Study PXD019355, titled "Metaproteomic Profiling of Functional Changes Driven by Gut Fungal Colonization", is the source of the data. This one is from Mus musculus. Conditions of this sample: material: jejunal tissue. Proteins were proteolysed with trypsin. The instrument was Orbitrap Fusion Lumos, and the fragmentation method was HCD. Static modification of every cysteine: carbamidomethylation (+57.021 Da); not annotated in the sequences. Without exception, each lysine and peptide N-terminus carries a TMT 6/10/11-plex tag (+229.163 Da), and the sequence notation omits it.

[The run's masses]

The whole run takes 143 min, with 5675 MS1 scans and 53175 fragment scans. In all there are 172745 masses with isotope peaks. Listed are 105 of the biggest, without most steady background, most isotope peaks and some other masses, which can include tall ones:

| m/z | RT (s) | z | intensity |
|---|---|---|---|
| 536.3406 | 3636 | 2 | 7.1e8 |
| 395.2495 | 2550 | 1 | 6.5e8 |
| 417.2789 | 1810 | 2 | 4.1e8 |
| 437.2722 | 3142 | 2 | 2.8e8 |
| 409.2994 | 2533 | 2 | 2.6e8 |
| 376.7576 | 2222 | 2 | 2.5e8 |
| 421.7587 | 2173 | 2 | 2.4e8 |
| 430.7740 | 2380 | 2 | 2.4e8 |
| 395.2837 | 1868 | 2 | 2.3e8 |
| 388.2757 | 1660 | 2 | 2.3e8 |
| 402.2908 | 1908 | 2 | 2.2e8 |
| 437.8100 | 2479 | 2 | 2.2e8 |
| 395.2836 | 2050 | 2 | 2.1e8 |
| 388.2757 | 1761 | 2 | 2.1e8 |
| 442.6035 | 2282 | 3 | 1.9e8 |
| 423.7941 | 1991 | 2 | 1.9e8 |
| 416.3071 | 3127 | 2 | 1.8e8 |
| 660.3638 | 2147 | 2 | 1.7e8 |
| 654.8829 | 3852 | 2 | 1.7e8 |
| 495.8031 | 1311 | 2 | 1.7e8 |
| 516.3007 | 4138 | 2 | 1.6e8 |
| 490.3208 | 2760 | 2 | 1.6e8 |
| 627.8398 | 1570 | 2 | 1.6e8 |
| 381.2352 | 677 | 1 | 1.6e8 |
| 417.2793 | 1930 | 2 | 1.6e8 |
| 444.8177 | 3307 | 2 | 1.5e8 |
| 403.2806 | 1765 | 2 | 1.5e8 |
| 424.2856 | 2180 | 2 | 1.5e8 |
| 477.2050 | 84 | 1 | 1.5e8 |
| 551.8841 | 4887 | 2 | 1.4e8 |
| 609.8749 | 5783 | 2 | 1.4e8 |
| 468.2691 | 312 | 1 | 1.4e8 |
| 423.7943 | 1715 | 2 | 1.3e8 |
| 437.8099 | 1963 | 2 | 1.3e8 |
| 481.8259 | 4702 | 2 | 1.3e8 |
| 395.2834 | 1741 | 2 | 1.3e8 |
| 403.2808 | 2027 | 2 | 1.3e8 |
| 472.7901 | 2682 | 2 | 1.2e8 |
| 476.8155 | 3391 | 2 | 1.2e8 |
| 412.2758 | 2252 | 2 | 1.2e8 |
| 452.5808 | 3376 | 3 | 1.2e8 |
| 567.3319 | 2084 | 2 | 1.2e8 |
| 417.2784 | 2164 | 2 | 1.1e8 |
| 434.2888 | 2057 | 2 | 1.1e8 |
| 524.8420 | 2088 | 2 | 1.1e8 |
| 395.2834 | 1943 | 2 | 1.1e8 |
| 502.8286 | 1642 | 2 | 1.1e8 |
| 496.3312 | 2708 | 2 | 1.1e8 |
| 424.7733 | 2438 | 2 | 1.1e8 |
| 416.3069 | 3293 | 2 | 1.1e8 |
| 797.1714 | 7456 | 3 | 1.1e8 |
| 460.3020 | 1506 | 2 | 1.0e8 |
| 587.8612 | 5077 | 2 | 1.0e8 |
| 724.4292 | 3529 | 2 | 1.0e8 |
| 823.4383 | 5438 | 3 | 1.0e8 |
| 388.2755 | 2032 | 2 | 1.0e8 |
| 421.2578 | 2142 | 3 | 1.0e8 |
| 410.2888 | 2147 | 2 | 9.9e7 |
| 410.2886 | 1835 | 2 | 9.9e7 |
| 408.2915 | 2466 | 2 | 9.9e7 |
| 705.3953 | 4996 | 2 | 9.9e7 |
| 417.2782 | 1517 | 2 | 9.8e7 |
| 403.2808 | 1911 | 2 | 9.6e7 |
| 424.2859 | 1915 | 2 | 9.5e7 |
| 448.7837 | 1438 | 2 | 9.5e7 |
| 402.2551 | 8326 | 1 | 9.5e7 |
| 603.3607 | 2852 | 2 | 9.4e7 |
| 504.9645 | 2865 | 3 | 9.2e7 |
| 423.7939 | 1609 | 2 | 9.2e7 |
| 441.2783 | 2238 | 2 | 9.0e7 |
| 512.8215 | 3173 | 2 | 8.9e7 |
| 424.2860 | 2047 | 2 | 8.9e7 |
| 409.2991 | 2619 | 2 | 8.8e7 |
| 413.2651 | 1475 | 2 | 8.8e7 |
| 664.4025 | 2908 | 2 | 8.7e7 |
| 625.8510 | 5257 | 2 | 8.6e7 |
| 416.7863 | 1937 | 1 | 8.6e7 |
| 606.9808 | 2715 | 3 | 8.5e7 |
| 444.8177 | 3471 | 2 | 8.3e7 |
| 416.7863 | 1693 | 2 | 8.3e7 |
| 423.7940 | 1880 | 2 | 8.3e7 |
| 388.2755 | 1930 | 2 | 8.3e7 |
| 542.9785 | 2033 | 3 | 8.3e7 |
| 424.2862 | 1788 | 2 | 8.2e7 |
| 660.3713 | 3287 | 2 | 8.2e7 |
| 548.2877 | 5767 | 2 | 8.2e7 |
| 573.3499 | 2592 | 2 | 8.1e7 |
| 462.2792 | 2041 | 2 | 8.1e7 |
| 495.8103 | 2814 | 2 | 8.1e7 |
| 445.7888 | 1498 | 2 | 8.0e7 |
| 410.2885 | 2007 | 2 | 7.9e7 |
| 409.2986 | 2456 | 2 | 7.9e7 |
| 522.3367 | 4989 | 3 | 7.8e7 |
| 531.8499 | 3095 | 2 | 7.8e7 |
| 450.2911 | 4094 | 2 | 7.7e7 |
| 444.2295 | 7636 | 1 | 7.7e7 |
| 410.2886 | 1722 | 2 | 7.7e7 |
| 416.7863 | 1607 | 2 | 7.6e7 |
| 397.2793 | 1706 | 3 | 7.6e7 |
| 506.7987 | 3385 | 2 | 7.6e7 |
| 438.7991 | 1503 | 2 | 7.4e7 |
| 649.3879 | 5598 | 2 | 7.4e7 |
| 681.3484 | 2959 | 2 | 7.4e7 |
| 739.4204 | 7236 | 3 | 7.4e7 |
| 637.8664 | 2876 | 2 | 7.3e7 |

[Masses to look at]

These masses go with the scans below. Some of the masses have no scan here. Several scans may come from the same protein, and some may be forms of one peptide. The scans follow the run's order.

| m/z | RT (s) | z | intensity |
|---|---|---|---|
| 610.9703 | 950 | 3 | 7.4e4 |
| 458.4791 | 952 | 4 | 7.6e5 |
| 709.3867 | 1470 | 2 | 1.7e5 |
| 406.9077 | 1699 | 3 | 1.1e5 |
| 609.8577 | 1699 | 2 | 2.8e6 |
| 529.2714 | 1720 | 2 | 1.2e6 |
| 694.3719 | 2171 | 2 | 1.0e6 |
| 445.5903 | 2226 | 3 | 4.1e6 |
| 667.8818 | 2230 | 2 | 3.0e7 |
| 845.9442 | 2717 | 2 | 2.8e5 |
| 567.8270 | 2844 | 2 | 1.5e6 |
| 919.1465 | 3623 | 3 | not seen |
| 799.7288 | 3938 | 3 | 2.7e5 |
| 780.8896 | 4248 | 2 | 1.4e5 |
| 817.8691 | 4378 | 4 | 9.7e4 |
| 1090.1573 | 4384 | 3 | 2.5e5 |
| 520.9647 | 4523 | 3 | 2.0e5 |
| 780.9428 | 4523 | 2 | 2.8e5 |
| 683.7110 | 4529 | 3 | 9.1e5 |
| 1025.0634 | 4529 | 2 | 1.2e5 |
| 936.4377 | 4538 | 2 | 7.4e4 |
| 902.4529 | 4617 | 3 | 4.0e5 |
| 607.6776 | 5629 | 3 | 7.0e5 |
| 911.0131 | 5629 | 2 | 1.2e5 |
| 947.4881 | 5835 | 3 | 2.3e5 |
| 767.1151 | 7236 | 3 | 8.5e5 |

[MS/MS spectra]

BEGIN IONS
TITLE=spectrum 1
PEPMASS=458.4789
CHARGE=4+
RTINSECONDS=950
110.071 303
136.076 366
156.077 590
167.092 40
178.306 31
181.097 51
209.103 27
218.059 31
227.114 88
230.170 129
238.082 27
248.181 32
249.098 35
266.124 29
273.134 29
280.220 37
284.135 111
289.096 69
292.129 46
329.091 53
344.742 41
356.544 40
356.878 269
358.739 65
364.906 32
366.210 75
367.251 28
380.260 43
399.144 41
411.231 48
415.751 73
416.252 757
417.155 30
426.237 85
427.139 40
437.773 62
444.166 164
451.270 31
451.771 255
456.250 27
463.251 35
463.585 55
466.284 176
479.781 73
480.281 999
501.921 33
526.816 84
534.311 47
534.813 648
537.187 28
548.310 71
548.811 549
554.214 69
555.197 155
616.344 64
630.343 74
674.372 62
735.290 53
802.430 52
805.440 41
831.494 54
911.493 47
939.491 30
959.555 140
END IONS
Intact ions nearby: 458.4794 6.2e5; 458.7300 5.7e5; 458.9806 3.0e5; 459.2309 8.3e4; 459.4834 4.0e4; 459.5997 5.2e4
What it could be:
#1 KEDAGHYQCGAH, probability 0.99
Peaks accounted for: y1 at 156.077; y2 at 227.114; y3 at 284.135; y4 at 444.166; y6 at 735.290; b2²⁺ at 358.739; b3 at 831.494; b3²⁺ at 416.252; b4²⁺ at 451.771; b5 at 959.555; b5²⁺ at 480.281; b6²⁺ at 548.811; b6³⁺ at 366.210; b7²⁺ at 630.343; b8³⁺ at 463.251; y2-H2O at 209.103; y3-H2O at 266.124; y5-NH3 at 555.197; int. CG at 218.059; int. QC at 289.096; int. YQ at 292.129; int. QCGA at 417.155; imm H at 110.071; imm Y at 136.076; whole tag at 230.170; b8³⁺ isotope at 463.585

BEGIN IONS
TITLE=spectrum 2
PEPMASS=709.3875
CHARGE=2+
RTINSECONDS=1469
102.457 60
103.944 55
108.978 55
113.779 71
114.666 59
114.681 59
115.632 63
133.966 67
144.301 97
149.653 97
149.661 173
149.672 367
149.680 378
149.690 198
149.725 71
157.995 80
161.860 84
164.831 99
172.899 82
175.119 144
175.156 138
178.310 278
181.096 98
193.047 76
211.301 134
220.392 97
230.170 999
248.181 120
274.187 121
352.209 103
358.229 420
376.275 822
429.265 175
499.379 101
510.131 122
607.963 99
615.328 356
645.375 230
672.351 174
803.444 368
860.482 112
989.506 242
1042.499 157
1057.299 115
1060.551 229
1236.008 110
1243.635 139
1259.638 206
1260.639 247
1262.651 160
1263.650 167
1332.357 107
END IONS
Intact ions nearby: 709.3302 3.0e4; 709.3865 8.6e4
What it could be:
#1 QAGEGPSADK, probability 0.99
Peaks accounted for: y1 at 376.275; y6 at 803.444; y8 at 989.506; y9 at 1060.551; b1 at 358.229; b2 at 429.265; b4 at 615.328; b5 at 672.351; b9 at 1042.499; whole tag at 230.170

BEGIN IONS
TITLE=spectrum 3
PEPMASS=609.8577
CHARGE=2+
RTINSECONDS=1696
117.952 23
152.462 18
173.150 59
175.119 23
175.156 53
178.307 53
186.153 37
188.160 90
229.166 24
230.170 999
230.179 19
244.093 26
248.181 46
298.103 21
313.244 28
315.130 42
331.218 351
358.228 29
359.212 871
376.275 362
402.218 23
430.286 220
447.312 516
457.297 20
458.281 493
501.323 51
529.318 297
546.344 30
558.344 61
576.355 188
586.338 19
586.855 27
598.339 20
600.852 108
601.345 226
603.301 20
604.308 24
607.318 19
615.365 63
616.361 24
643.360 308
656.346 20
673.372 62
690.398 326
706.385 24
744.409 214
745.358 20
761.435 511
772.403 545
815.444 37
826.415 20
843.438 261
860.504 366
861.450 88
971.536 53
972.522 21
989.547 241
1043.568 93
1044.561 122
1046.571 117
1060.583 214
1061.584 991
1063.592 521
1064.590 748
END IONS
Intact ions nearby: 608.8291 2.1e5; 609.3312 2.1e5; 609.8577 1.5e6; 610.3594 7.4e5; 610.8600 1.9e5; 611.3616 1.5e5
What it could be:
#1 EVANEAK, probability 0.99
Peaks accounted for: y1 at 376.275; y2 at 447.312; y3 at 576.355; y4 at 690.398; y5 at 761.435; y6 at 860.504; b1 at 359.212; b2 at 458.281; b3 at 529.318; b4 at 643.360; b5 at 772.403; b6 at 843.438; y3-H2O at 558.344; y4-NH3 at 673.372; y5-NH3 at 744.409; b6-NH3 at 826.415; a1 at 331.218; a2 at 430.286; a3 at 501.323; a4 at 615.365; a6 at 815.444; precursor-H2O²⁺ at 600.852; precursor-NH3²⁺ at 601.345; int. NE at 244.093; int. ANE at 315.130; whole tag at 230.170

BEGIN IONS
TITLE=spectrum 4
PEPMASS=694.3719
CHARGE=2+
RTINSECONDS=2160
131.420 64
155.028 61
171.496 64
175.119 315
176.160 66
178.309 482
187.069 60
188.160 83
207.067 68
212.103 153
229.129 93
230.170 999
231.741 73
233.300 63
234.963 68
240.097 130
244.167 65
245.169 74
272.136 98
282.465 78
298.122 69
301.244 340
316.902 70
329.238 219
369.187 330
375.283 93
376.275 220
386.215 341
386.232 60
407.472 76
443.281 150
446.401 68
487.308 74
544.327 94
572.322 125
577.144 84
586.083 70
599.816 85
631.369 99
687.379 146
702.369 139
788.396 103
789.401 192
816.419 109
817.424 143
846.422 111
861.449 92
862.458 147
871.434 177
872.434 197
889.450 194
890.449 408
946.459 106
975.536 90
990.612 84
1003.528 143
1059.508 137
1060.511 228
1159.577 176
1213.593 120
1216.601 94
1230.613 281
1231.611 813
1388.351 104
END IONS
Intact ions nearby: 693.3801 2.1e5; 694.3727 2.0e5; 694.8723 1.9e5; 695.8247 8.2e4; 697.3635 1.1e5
What it could be:
#1 VNEESTIPNR, probability 0.99
Peaks accounted for: y1 at 175.119; y3 at 386.215; y6 at 687.379; y7 at 816.419; y9 at 1059.508; b1 at 329.238; b2 at 443.281; b3 at 572.322; b5 at 788.396; b6 at 889.450; y2-NH3 at 272.136; y3-NH3 at 369.187; b6-H2O at 871.434; a1 at 301.244; a3 at 544.327; a6 at 861.449; whole tag at 230.170; b6-H2O isotope at 872.434

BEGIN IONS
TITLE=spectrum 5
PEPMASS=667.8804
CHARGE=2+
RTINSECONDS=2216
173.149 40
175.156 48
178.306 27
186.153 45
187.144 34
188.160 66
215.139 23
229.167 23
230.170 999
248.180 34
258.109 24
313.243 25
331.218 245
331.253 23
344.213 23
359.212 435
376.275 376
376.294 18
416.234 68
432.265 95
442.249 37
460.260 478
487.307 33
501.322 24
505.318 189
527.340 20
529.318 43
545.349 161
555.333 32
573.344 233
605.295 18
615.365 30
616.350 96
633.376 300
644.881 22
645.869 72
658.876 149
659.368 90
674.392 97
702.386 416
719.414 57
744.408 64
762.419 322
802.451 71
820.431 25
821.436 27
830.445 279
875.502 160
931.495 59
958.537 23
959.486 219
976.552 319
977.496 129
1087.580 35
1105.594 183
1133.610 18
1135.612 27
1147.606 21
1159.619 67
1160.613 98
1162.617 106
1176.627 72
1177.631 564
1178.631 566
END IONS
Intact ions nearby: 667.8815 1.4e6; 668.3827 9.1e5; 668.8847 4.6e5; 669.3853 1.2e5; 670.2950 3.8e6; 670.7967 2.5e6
What it could be:
#1 ETIEQEK, probability 0.99
Peaks accounted for: y1 at 376.275; y2 at 505.318; y3 at 633.376; y4 at 762.419; y5 at 875.502; y6 at 976.552; b1 at 359.212; b2 at 460.260; b3 at 573.344; b4 at 702.386; b5 at 830.445; b6 at 959.486; y2-H2O at 487.307; y3-H2O at 615.365; y3-NH3 at 616.350; y4-H2O at 744.408; y6-H2O at 958.537; b2-H2O at 442.249; b3-H2O at 555.333; a1 at 331.218; a2 at 432.265; a3 at 545.349; a4 at 674.392; a5 at 802.451; a6 at 931.495; precursor-H2O²⁺ at 658.876; precursor-NH3²⁺ at 659.368; int. TI-CO at 187.144; int. TI at 215.139; int. EQ at 258.109; whole tag at 230.170

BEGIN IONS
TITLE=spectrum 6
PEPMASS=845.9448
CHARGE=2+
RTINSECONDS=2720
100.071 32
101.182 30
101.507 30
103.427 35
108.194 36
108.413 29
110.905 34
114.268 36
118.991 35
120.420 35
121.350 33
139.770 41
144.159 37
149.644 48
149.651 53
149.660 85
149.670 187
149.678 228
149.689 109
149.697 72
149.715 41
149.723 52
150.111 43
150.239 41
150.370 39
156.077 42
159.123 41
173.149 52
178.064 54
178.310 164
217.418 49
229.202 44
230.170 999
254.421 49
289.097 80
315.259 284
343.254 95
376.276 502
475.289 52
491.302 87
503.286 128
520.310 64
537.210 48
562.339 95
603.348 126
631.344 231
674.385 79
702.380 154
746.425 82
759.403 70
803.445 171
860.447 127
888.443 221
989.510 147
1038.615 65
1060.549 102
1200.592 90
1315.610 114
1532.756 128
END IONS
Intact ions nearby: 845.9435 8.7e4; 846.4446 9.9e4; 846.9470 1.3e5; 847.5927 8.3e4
Relative to scan 2, this peptide measures about 273.11 Da heavier. The peaks in common include that scan's y1, y6, y8 and y9. Moved by the same mass: scan 2's b1 to 631.344 (b3 here), b2 to 702.380 (b4 here), b4 to 888.443 (b6 here), b9 to 1315.610 (b11 here).
What it could be:
#1 ICQAGEGPSADK, probability 0.99
Peaks accounted for: y1 at 376.276; y2 at 491.302; y3 at 562.339; y5 at 746.425; y6 at 803.445; y8 at 989.510; y9 at 1060.549; b1 at 343.254; b2 at 503.286; b3 at 631.344; b4 at 702.380; b5 at 759.403; b6 at 888.443; b10 at 1200.592; b11 at 1315.610; a1 at 315.259; a2 at 475.289; a3 at 603.348; a4 at 674.385; a6 at 860.447; int. CQ at 289.097; whole tag at 230.170

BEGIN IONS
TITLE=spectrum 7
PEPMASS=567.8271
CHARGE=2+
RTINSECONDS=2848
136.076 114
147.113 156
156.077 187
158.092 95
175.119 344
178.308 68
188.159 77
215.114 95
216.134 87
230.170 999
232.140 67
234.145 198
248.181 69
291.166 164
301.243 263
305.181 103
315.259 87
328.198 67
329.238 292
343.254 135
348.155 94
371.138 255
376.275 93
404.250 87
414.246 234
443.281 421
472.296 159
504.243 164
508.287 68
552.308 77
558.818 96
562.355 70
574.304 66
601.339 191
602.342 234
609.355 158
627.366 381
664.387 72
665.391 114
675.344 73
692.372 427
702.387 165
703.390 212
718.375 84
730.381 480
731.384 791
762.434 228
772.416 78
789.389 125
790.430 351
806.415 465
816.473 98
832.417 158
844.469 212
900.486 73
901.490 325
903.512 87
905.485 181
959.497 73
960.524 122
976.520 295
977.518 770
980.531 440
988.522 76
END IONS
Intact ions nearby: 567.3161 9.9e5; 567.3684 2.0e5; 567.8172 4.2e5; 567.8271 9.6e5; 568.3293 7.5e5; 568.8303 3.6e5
What it could be:
#1 VNPSYIGR, probability 0.99
Peaks accounted for: y1 at 175.119; y2 at 232.140; y4 at 508.287; y6 at 692.372; y7 at 806.415; b1 at 329.238; b2 at 443.281; b4 at 627.366; b5 at 790.430; b6 at 903.512; y1-NH3 at 158.092; y2-NH3 at 215.114; y3-NH3 at 328.198; y6-NH3 at 675.344; y7-NH3 at 789.389; b4-H2O at 609.355; b5-H2O at 772.416; a1 at 301.243; a5 at 762.434; precursor-H2O²⁺ at 558.818; int. PSY at 348.155; imm Y at 136.076; whole tag at 230.170

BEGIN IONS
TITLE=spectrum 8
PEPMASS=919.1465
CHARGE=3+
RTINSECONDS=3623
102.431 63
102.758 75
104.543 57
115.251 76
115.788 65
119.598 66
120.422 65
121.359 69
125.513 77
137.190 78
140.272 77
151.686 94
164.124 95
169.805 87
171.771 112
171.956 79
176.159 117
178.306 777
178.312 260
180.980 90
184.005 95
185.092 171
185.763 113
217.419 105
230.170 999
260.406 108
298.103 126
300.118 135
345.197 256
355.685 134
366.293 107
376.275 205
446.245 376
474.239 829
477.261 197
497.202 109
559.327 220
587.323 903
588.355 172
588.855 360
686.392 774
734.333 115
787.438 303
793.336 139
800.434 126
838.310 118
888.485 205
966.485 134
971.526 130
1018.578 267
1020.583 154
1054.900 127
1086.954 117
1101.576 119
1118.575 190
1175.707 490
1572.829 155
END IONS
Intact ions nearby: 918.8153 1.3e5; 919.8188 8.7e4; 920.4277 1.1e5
What it could be:
#1 DEIVTTTECTAEPEESKK via the M+1 peak, probability 0.99
Peaks accounted for: y1 at 376.275; y6 at 1175.707; y6²⁺ at 588.355; b1 at 345.197; b2 at 474.239; b3 at 587.323; b4 at 686.392; b5 at 787.438; b6 at 888.485; b8 at 1118.575; b7-H2O at 971.526; a2 at 446.245; a3 at 559.327; int. PEESK at 800.434; whole tag at 230.170; y6²⁺ isotope at 588.855

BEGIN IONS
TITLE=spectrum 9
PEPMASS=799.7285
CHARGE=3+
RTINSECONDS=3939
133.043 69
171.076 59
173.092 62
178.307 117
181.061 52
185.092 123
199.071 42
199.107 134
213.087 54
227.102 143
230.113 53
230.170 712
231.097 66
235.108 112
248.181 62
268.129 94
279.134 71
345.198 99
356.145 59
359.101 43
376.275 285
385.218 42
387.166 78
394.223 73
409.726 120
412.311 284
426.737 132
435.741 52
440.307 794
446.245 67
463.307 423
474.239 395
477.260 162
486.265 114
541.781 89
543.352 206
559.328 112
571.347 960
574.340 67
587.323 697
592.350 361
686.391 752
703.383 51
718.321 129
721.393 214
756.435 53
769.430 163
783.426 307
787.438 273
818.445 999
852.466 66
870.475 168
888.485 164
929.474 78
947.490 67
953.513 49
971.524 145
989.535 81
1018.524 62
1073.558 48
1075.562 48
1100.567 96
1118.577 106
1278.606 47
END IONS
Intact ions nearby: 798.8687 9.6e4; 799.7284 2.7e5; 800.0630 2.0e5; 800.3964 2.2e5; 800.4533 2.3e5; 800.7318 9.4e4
What it could be:
#1 DEIVTTTECTAEPEESK, probability 0.99
Peaks accounted for: y1 at 376.275; y2 at 463.307; y3 at 592.350; y4 at 721.393; y5 at 818.445; y5²⁺ at 409.726; y6 at 947.490; y7 at 1018.524; b1 at 345.198; b2 at 474.239; b3 at 587.323; b4 at 686.391; b5 at 787.438; b6 at 888.485; b7 at 989.535; b8 at 1118.577; b9 at 1278.606; y3-H2O at 574.340; y4-H2O at 703.383; y6-H2O at 929.474; b5-H2O at 769.430; b6-H2O at 870.475; b7-H2O at 971.524; b8-H2O at 1100.567; a2 at 446.245; a3 at 559.328; int. TA at 173.092; int. EP-CO at 199.107; int. TE-H2O at 213.087; int. EP at 227.102; int. TE at 231.097; int. EPE at 356.145; imm C(cam) at 133.043; whole tag at 230.170

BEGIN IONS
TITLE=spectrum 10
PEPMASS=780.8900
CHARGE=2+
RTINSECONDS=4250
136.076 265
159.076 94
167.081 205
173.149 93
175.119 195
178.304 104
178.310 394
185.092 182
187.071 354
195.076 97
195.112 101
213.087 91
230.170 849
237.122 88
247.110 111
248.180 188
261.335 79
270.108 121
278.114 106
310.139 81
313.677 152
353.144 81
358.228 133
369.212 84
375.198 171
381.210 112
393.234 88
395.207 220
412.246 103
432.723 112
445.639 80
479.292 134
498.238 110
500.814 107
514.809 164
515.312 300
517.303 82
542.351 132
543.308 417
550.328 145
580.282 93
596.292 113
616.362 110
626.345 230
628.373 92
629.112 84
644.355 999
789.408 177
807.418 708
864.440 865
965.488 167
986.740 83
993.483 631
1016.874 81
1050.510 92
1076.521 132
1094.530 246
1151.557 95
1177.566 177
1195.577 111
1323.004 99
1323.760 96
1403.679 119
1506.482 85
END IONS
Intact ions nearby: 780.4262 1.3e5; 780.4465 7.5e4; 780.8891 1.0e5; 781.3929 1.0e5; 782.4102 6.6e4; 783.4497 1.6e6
What it could be:
#1 QGQTYGETTAIY, probability 0.99
Peaks accounted for: b1 at 358.228; b3 at 543.308; b4 at 644.355; b5 at 807.418; b6 at 864.440; b7 at 993.483; b8 at 1094.530; b9 at 1195.577; b4-H2O at 626.345; b5-H2O at 789.408; b8-H2O at 1076.521; b9-H2O at 1177.566; a3 at 515.312; a4 at 616.362; a7 at 965.488; int. GE-CO at 159.076; int. GE at 187.071; imm Y at 136.076; whole tag at 230.170

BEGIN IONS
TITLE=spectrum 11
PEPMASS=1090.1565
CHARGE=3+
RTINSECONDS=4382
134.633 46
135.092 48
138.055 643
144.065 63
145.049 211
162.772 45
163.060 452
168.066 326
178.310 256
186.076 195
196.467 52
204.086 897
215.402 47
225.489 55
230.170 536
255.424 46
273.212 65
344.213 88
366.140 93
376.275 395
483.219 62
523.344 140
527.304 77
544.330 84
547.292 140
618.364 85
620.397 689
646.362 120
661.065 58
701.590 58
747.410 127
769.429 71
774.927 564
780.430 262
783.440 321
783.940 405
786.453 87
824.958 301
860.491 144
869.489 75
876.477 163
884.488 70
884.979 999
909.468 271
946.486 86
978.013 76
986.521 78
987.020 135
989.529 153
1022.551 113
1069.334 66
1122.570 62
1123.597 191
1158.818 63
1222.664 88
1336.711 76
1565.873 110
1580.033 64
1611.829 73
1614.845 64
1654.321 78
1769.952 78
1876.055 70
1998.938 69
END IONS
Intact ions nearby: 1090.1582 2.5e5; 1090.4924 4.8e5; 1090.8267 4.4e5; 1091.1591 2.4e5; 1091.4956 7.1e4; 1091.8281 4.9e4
What it could be:
#1 N[Glycan:HexNAc2Hex8]VTIECPFK, probability 0.90
Peaks accounted for: y1 at 376.275; y2 at 523.344; y3 at 620.397; y4 at 780.430; y5 at 909.468; y6 at 1022.551; y7 at 1123.597; y8 at 1222.664; b1 at 344.213; b3 at 544.330; b5 at 786.453; b6 at 946.486; b3-NH3 at 527.304; b5-NH3 at 769.429; oxonium HexNAc fragment at 138.055; oxonium HexNAc fragment at 144.065; oxonium HexNAc-2H2O at 168.066; oxonium HexNAc-H2O at 186.076; oxonium HexNAc at 204.086; oxonium HexHexNAc at 366.140; Y0²⁺ at 783.440; Y1²⁺ at 884.979; Y2²⁺ at 986.521; Y0 at 1565.873; whole tag at 230.170; Y0²⁺ isotope at 783.940; Y2²⁺ isotope at 987.020

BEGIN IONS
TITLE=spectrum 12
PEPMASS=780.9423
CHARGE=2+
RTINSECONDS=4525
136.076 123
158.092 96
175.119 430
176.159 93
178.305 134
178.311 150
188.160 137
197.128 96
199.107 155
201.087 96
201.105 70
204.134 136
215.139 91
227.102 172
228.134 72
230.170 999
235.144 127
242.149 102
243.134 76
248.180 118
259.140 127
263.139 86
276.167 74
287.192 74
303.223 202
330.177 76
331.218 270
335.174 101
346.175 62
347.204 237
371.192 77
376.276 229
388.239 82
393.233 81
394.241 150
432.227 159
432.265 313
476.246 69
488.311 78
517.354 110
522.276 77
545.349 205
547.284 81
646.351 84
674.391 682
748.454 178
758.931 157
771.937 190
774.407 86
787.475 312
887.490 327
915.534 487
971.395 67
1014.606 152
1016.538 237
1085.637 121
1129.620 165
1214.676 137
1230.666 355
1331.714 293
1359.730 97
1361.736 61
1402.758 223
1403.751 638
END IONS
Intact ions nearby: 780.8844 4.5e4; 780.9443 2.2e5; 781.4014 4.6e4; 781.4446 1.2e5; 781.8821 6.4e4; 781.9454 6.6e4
What it could be:
#1 TTIELQVAEATR, probability 0.99
Peaks accounted for: y1 at 175.119; y2 at 276.167; y3 at 347.204; y4 at 476.246; y5 at 547.284; y6 at 646.351; y7 at 774.407; y8 at 887.490; y9 at 1016.538; y10 at 1129.620; y11 at 1230.666; b1 at 331.218; b2 at 432.265; b3 at 545.349; b4 at 674.391; b5 at 787.475; b6 at 915.534; b7 at 1014.606; b8 at 1085.637; b9 at 1214.676; y1-NH3 at 158.092; y2-NH3 at 259.140; y3-NH3 at 330.177; a1 at 303.223; a3 at 517.354; precursor-H2O²⁺ at 771.937; int. TI-H2O at 197.128; int. AE at 201.087; int. TI at 215.139; int. QV at 228.134; int. LQ at 242.149; int. IE at 243.134; int. ELQ at 371.192; whole tag at 230.170

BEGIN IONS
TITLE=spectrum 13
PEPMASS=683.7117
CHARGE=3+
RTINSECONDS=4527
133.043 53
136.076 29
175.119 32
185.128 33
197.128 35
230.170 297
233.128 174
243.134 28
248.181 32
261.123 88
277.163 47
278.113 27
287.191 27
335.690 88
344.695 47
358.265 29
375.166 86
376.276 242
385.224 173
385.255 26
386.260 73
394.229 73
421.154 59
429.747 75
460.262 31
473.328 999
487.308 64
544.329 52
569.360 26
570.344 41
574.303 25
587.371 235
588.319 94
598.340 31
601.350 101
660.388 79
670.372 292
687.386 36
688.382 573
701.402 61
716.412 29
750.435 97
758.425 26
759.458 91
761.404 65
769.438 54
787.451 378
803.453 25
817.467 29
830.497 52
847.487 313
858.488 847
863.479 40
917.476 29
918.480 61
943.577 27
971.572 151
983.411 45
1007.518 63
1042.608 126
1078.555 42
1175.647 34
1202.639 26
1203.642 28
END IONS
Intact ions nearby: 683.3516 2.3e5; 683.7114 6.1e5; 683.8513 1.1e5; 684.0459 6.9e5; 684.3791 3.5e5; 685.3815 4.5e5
What it could be:
#1 GVTGGSVAIACPYNPK, probability 0.99
Peaks accounted for: y1 at 376.276; y2 at 473.328; y3 at 587.371; y4 at 750.435; y5 at 847.487; y6 at 1007.518; y7 at 1078.555; y15³⁺ at 588.319; b1 at 287.191; b2 at 386.260; b3 at 487.308; b4 at 544.329; b5 at 601.350; b6 at 688.382; b7 at 787.451; b8 at 858.488; b9 at 971.572; b10 at 1042.608; b11 at 1202.639; y3-H2O at 569.360; y3-NH3 at 570.344; b6-H2O at 670.372; b7-H2O at 769.438; a2 at 358.265; a6 at 660.388; a7 at 759.458; a8 at 830.497; a9 at 943.577; int. AI at 185.128; int. PY-CO at 233.128; int. PY at 261.123; int. YN at 278.113; int. PYN at 375.166; int. CPY at 421.154; imm C(cam) at 133.043; imm Y at 136.076; whole tag at 230.170; b11 isotope at 1203.642

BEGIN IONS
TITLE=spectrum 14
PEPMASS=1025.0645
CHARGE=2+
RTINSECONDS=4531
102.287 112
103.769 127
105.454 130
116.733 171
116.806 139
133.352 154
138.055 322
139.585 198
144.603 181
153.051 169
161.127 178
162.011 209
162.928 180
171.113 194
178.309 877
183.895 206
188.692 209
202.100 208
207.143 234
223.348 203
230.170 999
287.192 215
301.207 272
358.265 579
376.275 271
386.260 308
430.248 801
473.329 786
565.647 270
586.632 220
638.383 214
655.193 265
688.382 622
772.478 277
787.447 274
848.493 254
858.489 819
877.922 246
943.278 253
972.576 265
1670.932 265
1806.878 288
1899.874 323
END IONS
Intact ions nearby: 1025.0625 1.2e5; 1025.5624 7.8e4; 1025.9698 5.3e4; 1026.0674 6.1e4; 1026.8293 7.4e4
The same neutral mass as scan 13, at another charge and at about the same time. The peaks in common include scan 13's b1, b2, b6, b7, b8, y1 and y2.
What it could be:
#1 GVTGGSVAIACPYNPK, probability 0.90
Peaks accounted for: y1 at 376.275; y2 at 473.329; b1 at 287.192; b2 at 386.260; b6 at 688.382; b7 at 787.447; b8 at 858.489; a2 at 358.265; whole tag at 230.170

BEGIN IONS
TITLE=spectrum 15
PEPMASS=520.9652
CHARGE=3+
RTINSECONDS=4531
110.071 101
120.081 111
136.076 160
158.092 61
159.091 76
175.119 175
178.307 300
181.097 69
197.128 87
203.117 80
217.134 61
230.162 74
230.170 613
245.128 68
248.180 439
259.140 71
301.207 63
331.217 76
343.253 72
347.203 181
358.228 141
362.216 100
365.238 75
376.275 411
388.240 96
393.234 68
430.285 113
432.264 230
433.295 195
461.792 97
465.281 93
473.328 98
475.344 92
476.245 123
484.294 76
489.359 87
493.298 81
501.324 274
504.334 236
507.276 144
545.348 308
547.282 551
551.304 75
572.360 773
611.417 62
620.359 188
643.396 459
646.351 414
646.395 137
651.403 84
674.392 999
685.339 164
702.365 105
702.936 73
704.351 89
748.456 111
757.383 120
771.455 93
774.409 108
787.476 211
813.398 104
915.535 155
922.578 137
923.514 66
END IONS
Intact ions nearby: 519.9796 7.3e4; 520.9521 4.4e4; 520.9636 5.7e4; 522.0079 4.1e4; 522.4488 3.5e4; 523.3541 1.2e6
Same neutral mass as scan 12, in a different charge state and at about the same time. The peaks in common include that scan's b5, b6, y1, y3, y4, y5, y6 and y7.
What it could be:
#1 TTIELQVAEATR, probability 0.99
Peaks accounted for: y1 at 175.119; y3 at 347.203; y4 at 476.245; y5 at 547.282; y6 at 646.351; y7 at 774.409; b1 at 331.217; b2 at 432.264; b3 at 545.348; b4 at 674.392; b5 at 787.476; b6 at 915.535; y1-NH3 at 158.092; y2-NH3 at 259.140; y7-NH3 at 757.383; a4 at 646.395; whole tag at 230.170

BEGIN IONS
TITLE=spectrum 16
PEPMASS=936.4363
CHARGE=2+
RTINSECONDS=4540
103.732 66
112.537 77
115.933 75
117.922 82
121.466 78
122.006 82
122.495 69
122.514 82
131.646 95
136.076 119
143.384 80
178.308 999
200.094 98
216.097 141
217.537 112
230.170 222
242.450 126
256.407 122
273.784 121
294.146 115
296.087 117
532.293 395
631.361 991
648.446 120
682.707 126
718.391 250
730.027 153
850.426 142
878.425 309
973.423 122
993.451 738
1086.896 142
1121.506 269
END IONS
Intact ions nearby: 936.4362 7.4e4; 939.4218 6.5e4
What it could be:
#1 QSSVSCDQSSQLVSM, probability 0.80
Peaks accounted for: b3 at 532.293; b4 at 631.361; b5 at 718.391; b6 at 878.425; b7 at 993.451; b8 at 1121.506; a6 at 850.426; int. QS at 216.097; whole tag at 230.170

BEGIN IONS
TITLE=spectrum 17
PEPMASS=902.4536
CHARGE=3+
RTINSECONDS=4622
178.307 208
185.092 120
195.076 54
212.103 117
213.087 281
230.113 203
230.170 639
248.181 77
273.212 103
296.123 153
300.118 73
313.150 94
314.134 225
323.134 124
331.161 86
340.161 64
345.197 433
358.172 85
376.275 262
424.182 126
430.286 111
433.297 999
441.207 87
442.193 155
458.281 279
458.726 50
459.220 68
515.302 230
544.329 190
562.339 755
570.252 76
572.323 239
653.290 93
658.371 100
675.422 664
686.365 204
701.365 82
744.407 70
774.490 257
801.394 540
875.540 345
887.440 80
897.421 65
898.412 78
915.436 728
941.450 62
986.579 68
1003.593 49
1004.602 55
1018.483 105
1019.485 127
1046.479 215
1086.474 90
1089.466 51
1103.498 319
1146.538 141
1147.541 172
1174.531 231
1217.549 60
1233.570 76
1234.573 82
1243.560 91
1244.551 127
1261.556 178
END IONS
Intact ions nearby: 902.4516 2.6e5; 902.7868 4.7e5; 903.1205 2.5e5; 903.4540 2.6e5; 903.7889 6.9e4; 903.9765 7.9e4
What it could be:
#1 DLGGNDNMGASPDTQQTVIEGK, probability 0.99
Peaks accounted for: y1 at 376.275; y2 at 433.297; y3 at 562.339; y4 at 675.422; y5 at 774.490; y6 at 875.540; y7 at 1003.593; b1 at 345.197; b2 at 458.281; b3 at 515.302; b4 at 572.323; b5 at 686.365; b6 at 801.394; b7 at 915.436; b8 at 1046.479; b9 at 1103.498; b10 at 1174.531; b11 at 1261.556; y3-H2O at 544.329; y7-NH3 at 986.579; y15-NH3²⁺ at 887.440; b7-H2O at 897.421; b7-NH3 at 898.412; b9-NH3 at 1086.474; b11-H2O at 1243.560; b11-NH3 at 1244.551; a2 at 430.286; a5 at 658.371; a8 at 1018.483; a10 at 1146.538; a11 at 1233.570; int. SP at 185.092; int. TQ-H2O at 212.103; int. PD at 213.087; int. TQ at 230.113; int. PDT-H2O at 296.123; int. SPD at 300.118; int. GASP at 313.150; int. PDT at 314.134; int. TQQ-H2O at 340.161; int. TQQ at 358.172; int. PDTQ at 442.193; int. TQQT at 459.220; int. PDTQQ at 570.252; whole tag at 230.170; y7 isotope at 1004.602; a8 isotope at 1019.485; a10 isotope at 1147.541; a11 isotope at 1234.573

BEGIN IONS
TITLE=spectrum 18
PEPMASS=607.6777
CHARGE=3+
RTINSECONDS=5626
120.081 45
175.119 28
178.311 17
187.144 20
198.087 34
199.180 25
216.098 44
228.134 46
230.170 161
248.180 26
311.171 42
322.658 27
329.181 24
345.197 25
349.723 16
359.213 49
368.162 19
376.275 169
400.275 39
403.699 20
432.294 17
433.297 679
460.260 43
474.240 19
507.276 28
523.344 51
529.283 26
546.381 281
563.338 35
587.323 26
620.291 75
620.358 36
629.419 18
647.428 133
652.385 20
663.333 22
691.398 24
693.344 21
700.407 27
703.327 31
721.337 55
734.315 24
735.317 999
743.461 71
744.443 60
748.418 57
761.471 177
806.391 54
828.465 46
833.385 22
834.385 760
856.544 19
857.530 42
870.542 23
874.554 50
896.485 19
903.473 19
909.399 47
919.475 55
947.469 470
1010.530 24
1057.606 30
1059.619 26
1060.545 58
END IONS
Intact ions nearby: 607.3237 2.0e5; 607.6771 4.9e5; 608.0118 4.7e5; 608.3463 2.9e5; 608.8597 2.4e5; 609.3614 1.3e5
What it could be:
#1 ETCDVIINTLGK, probability 0.99
Peaks accounted for: y1 at 376.275; y2 at 433.297; y3 at 546.381; y4 at 647.428; y5 at 761.471; y6 at 874.554; b1 at 359.213; b2 at 460.260; b3 at 620.291; b4 at 735.317; b5 at 834.385; b6 at 947.469; b7 at 1060.545; y4-H2O at 629.419; y5-H2O at 743.461; y5-NH3 at 744.443; y6-H2O at 856.544; y6-NH3 at 857.530; a5 at 806.391; a6 at 919.475; int. NT-H2O at 198.087; int. NT at 216.098; int. IN at 228.134; int. INT-H2O at 311.171; int. INT at 329.181; whole tag at 230.170

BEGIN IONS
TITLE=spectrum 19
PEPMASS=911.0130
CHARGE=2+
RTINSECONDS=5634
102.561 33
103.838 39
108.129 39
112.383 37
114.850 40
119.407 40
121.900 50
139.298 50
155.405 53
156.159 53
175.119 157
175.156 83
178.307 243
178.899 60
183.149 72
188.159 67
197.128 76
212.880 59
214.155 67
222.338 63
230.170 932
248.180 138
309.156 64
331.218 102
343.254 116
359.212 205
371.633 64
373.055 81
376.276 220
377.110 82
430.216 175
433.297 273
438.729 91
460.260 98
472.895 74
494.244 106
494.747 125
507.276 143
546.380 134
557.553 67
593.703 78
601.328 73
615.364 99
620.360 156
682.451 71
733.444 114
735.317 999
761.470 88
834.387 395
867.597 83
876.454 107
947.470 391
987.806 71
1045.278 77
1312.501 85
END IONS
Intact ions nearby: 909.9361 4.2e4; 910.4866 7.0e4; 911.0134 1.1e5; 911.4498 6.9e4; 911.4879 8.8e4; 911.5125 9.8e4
Same neutral mass as scan 18, at another charge and at about the same time. Recurring here: that scan's b2, b4, b5, b6, y1, y2, y3 and y5.
What it could be:
#1 ETCDVIINTLGK, probability 0.99
Peaks accounted for: y1 at 376.276; y2 at 433.297; y3 at 546.380; y5 at 761.470; b1 at 359.212; b2 at 460.260; b4 at 735.317; b5 at 834.387; b6 at 947.470; a1 at 331.218; int. TCD at 377.110; whole tag at 230.170

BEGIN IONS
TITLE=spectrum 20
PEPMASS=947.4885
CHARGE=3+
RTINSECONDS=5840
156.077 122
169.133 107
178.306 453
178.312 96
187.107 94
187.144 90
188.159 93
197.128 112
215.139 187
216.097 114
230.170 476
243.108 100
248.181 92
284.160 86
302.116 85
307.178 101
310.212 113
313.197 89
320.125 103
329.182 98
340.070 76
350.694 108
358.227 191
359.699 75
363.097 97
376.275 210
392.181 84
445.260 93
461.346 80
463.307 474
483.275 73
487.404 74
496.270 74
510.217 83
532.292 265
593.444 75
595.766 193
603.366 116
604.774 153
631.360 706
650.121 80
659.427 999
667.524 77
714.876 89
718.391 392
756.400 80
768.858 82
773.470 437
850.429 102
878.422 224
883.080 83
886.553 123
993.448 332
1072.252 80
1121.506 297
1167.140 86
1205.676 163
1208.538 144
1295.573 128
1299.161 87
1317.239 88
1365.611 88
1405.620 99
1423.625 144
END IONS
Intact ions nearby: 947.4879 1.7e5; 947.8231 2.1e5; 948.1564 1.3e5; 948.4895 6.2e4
What it could be:
#1 QSSVSCDQSSQLVSMTLNPVSK, probability 0.99
Peaks accounted for: y1 at 376.275; y2 at 463.307; y4 at 659.427; y5 at 773.470; y6 at 886.553; y9 at 1205.676; b1 at 358.227; b2 at 445.260; b3 at 532.292; b4 at 631.360; b5 at 718.391; b6 at 878.422; b7 at 993.448; b8 at 1121.506; b9 at 1208.538; b10 at 1295.573; b11 at 1423.625; b11-H2O at 1405.620; a4 at 603.366; a6 at 850.429; int. PV-CO at 169.133; int. SV at 187.107; int. TL-CO at 187.144; int. PV at 197.128; int. TL at 215.139; int. QS at 216.097; int. PVS at 284.160; int. SMT-H2O at 302.116; int. SMT at 320.125; int. SQL at 329.182; int. SCD at 363.097; whole tag at 230.170

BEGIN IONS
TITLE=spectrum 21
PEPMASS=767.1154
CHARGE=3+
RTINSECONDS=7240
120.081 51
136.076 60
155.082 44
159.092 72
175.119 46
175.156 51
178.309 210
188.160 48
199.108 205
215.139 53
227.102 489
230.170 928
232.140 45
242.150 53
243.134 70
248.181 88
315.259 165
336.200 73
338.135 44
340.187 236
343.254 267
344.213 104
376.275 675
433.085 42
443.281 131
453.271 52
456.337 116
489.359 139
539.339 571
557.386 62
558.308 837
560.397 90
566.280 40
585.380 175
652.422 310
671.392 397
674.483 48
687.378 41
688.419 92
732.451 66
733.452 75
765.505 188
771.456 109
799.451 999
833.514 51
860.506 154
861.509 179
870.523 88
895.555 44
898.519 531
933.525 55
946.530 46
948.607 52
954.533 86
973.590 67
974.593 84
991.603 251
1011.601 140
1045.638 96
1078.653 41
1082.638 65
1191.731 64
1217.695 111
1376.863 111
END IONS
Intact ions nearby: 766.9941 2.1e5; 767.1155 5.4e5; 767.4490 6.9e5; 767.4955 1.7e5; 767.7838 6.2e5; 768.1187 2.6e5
What it could be:
#1 NVDLQVLAPEPELLYK, probability 0.99
Peaks accounted for: y1 at 376.275; y2 at 539.339; y3 at 652.422; y4 at 765.505; y6 at 991.603; y8 at 1217.695; b1 at 344.213; b2 at 443.281; b3 at 558.308; b4 at 671.392; b5 at 799.451; b6 at 898.519; b7 at 1011.601; b8 at 1082.638; y6-H2O at 973.590; a5 at 771.456; a6 at 870.523; int. PE-CO at 199.108; int. EL-CO at 215.139; int. PE at 227.102; int. LQ at 242.150; int. EL at 243.134; int. PEL at 340.187; int. PELL at 453.271; int. PEPEL at 566.280; imm Y at 136.076; whole tag at 230.170

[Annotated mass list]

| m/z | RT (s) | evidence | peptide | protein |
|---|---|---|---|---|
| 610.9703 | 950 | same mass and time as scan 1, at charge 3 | KEDAGHYQCGAH | Pigr |
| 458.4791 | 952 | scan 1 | KEDAGHYQCGAH | Pigr |
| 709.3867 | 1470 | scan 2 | QAGEGPSADK | Pigr |
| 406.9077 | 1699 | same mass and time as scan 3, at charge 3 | EVANEAK | Pigr |
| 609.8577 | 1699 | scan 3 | EVANEAK | Pigr |
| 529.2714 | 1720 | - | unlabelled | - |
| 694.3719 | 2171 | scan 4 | VNEESTIPNR | Pigr |
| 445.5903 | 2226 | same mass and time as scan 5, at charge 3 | ETIEQEK | Tmsb4x (or a close relative) |
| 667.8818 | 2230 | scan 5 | ETIEQEK | Tmsb4x (or a close relative) |
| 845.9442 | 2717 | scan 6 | ICQAGEGPSADK | Pigr |
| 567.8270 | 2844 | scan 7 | VNPSYIGR | Pigr |
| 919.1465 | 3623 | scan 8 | DEIVTTTECTAEPEESKK via the M+1 peak | Pigr |
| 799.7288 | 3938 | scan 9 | DEIVTTTECTAEPEESK | Pigr |
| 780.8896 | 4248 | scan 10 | QGQTYGETTAIY | Pigr |
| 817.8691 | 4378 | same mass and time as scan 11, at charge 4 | N[Glycan:HexNAc2Hex8]VTIECPFK | Pigr |
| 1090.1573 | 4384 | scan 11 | N[Glycan:HexNAc2Hex8]VTIECPFK | Pigr |
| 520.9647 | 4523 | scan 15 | TTIELQVAEATR | Pigr |
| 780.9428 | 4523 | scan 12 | TTIELQVAEATR | Pigr |
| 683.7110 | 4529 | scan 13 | GVTGGSVAIACPYNPK | Pigr |
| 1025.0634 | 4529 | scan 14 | GVTGGSVAIACPYNPK | Pigr |
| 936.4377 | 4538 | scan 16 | QSSVSCDQSSQLVSM (uncertain) | Pigr, if the peptide is right |
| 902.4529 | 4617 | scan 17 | DLGGNDNMGASPDTQQTVIEGK | Pigr |
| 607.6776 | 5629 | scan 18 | ETCDVIINTLGK | Pigr |
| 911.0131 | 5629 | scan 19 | ETCDVIINTLGK | Pigr |
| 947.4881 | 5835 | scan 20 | QSSVSCDQSSQLVSMTLNPVSK | Pigr |
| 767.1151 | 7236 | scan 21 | NVDLQVLAPEPELLYK | Pigr |

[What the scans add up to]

- Scans 1, 2, 3, 4, 6, 7, 8, 9, 10, 11, 12, 13, 14, 15, 17, 18, 19, 20 and 21: 16 peptides of Polymeric immunoglobulin receptor (Pigr, O70570). These scans cover residues 147-155, 183-190, 219-230, 232-247, 262-268, 276-287, 316-327, 345-354, 360-375, 450-461, 517-538, 550-561 and 698-737 of its 771 residues. Scan 16 may belong here too.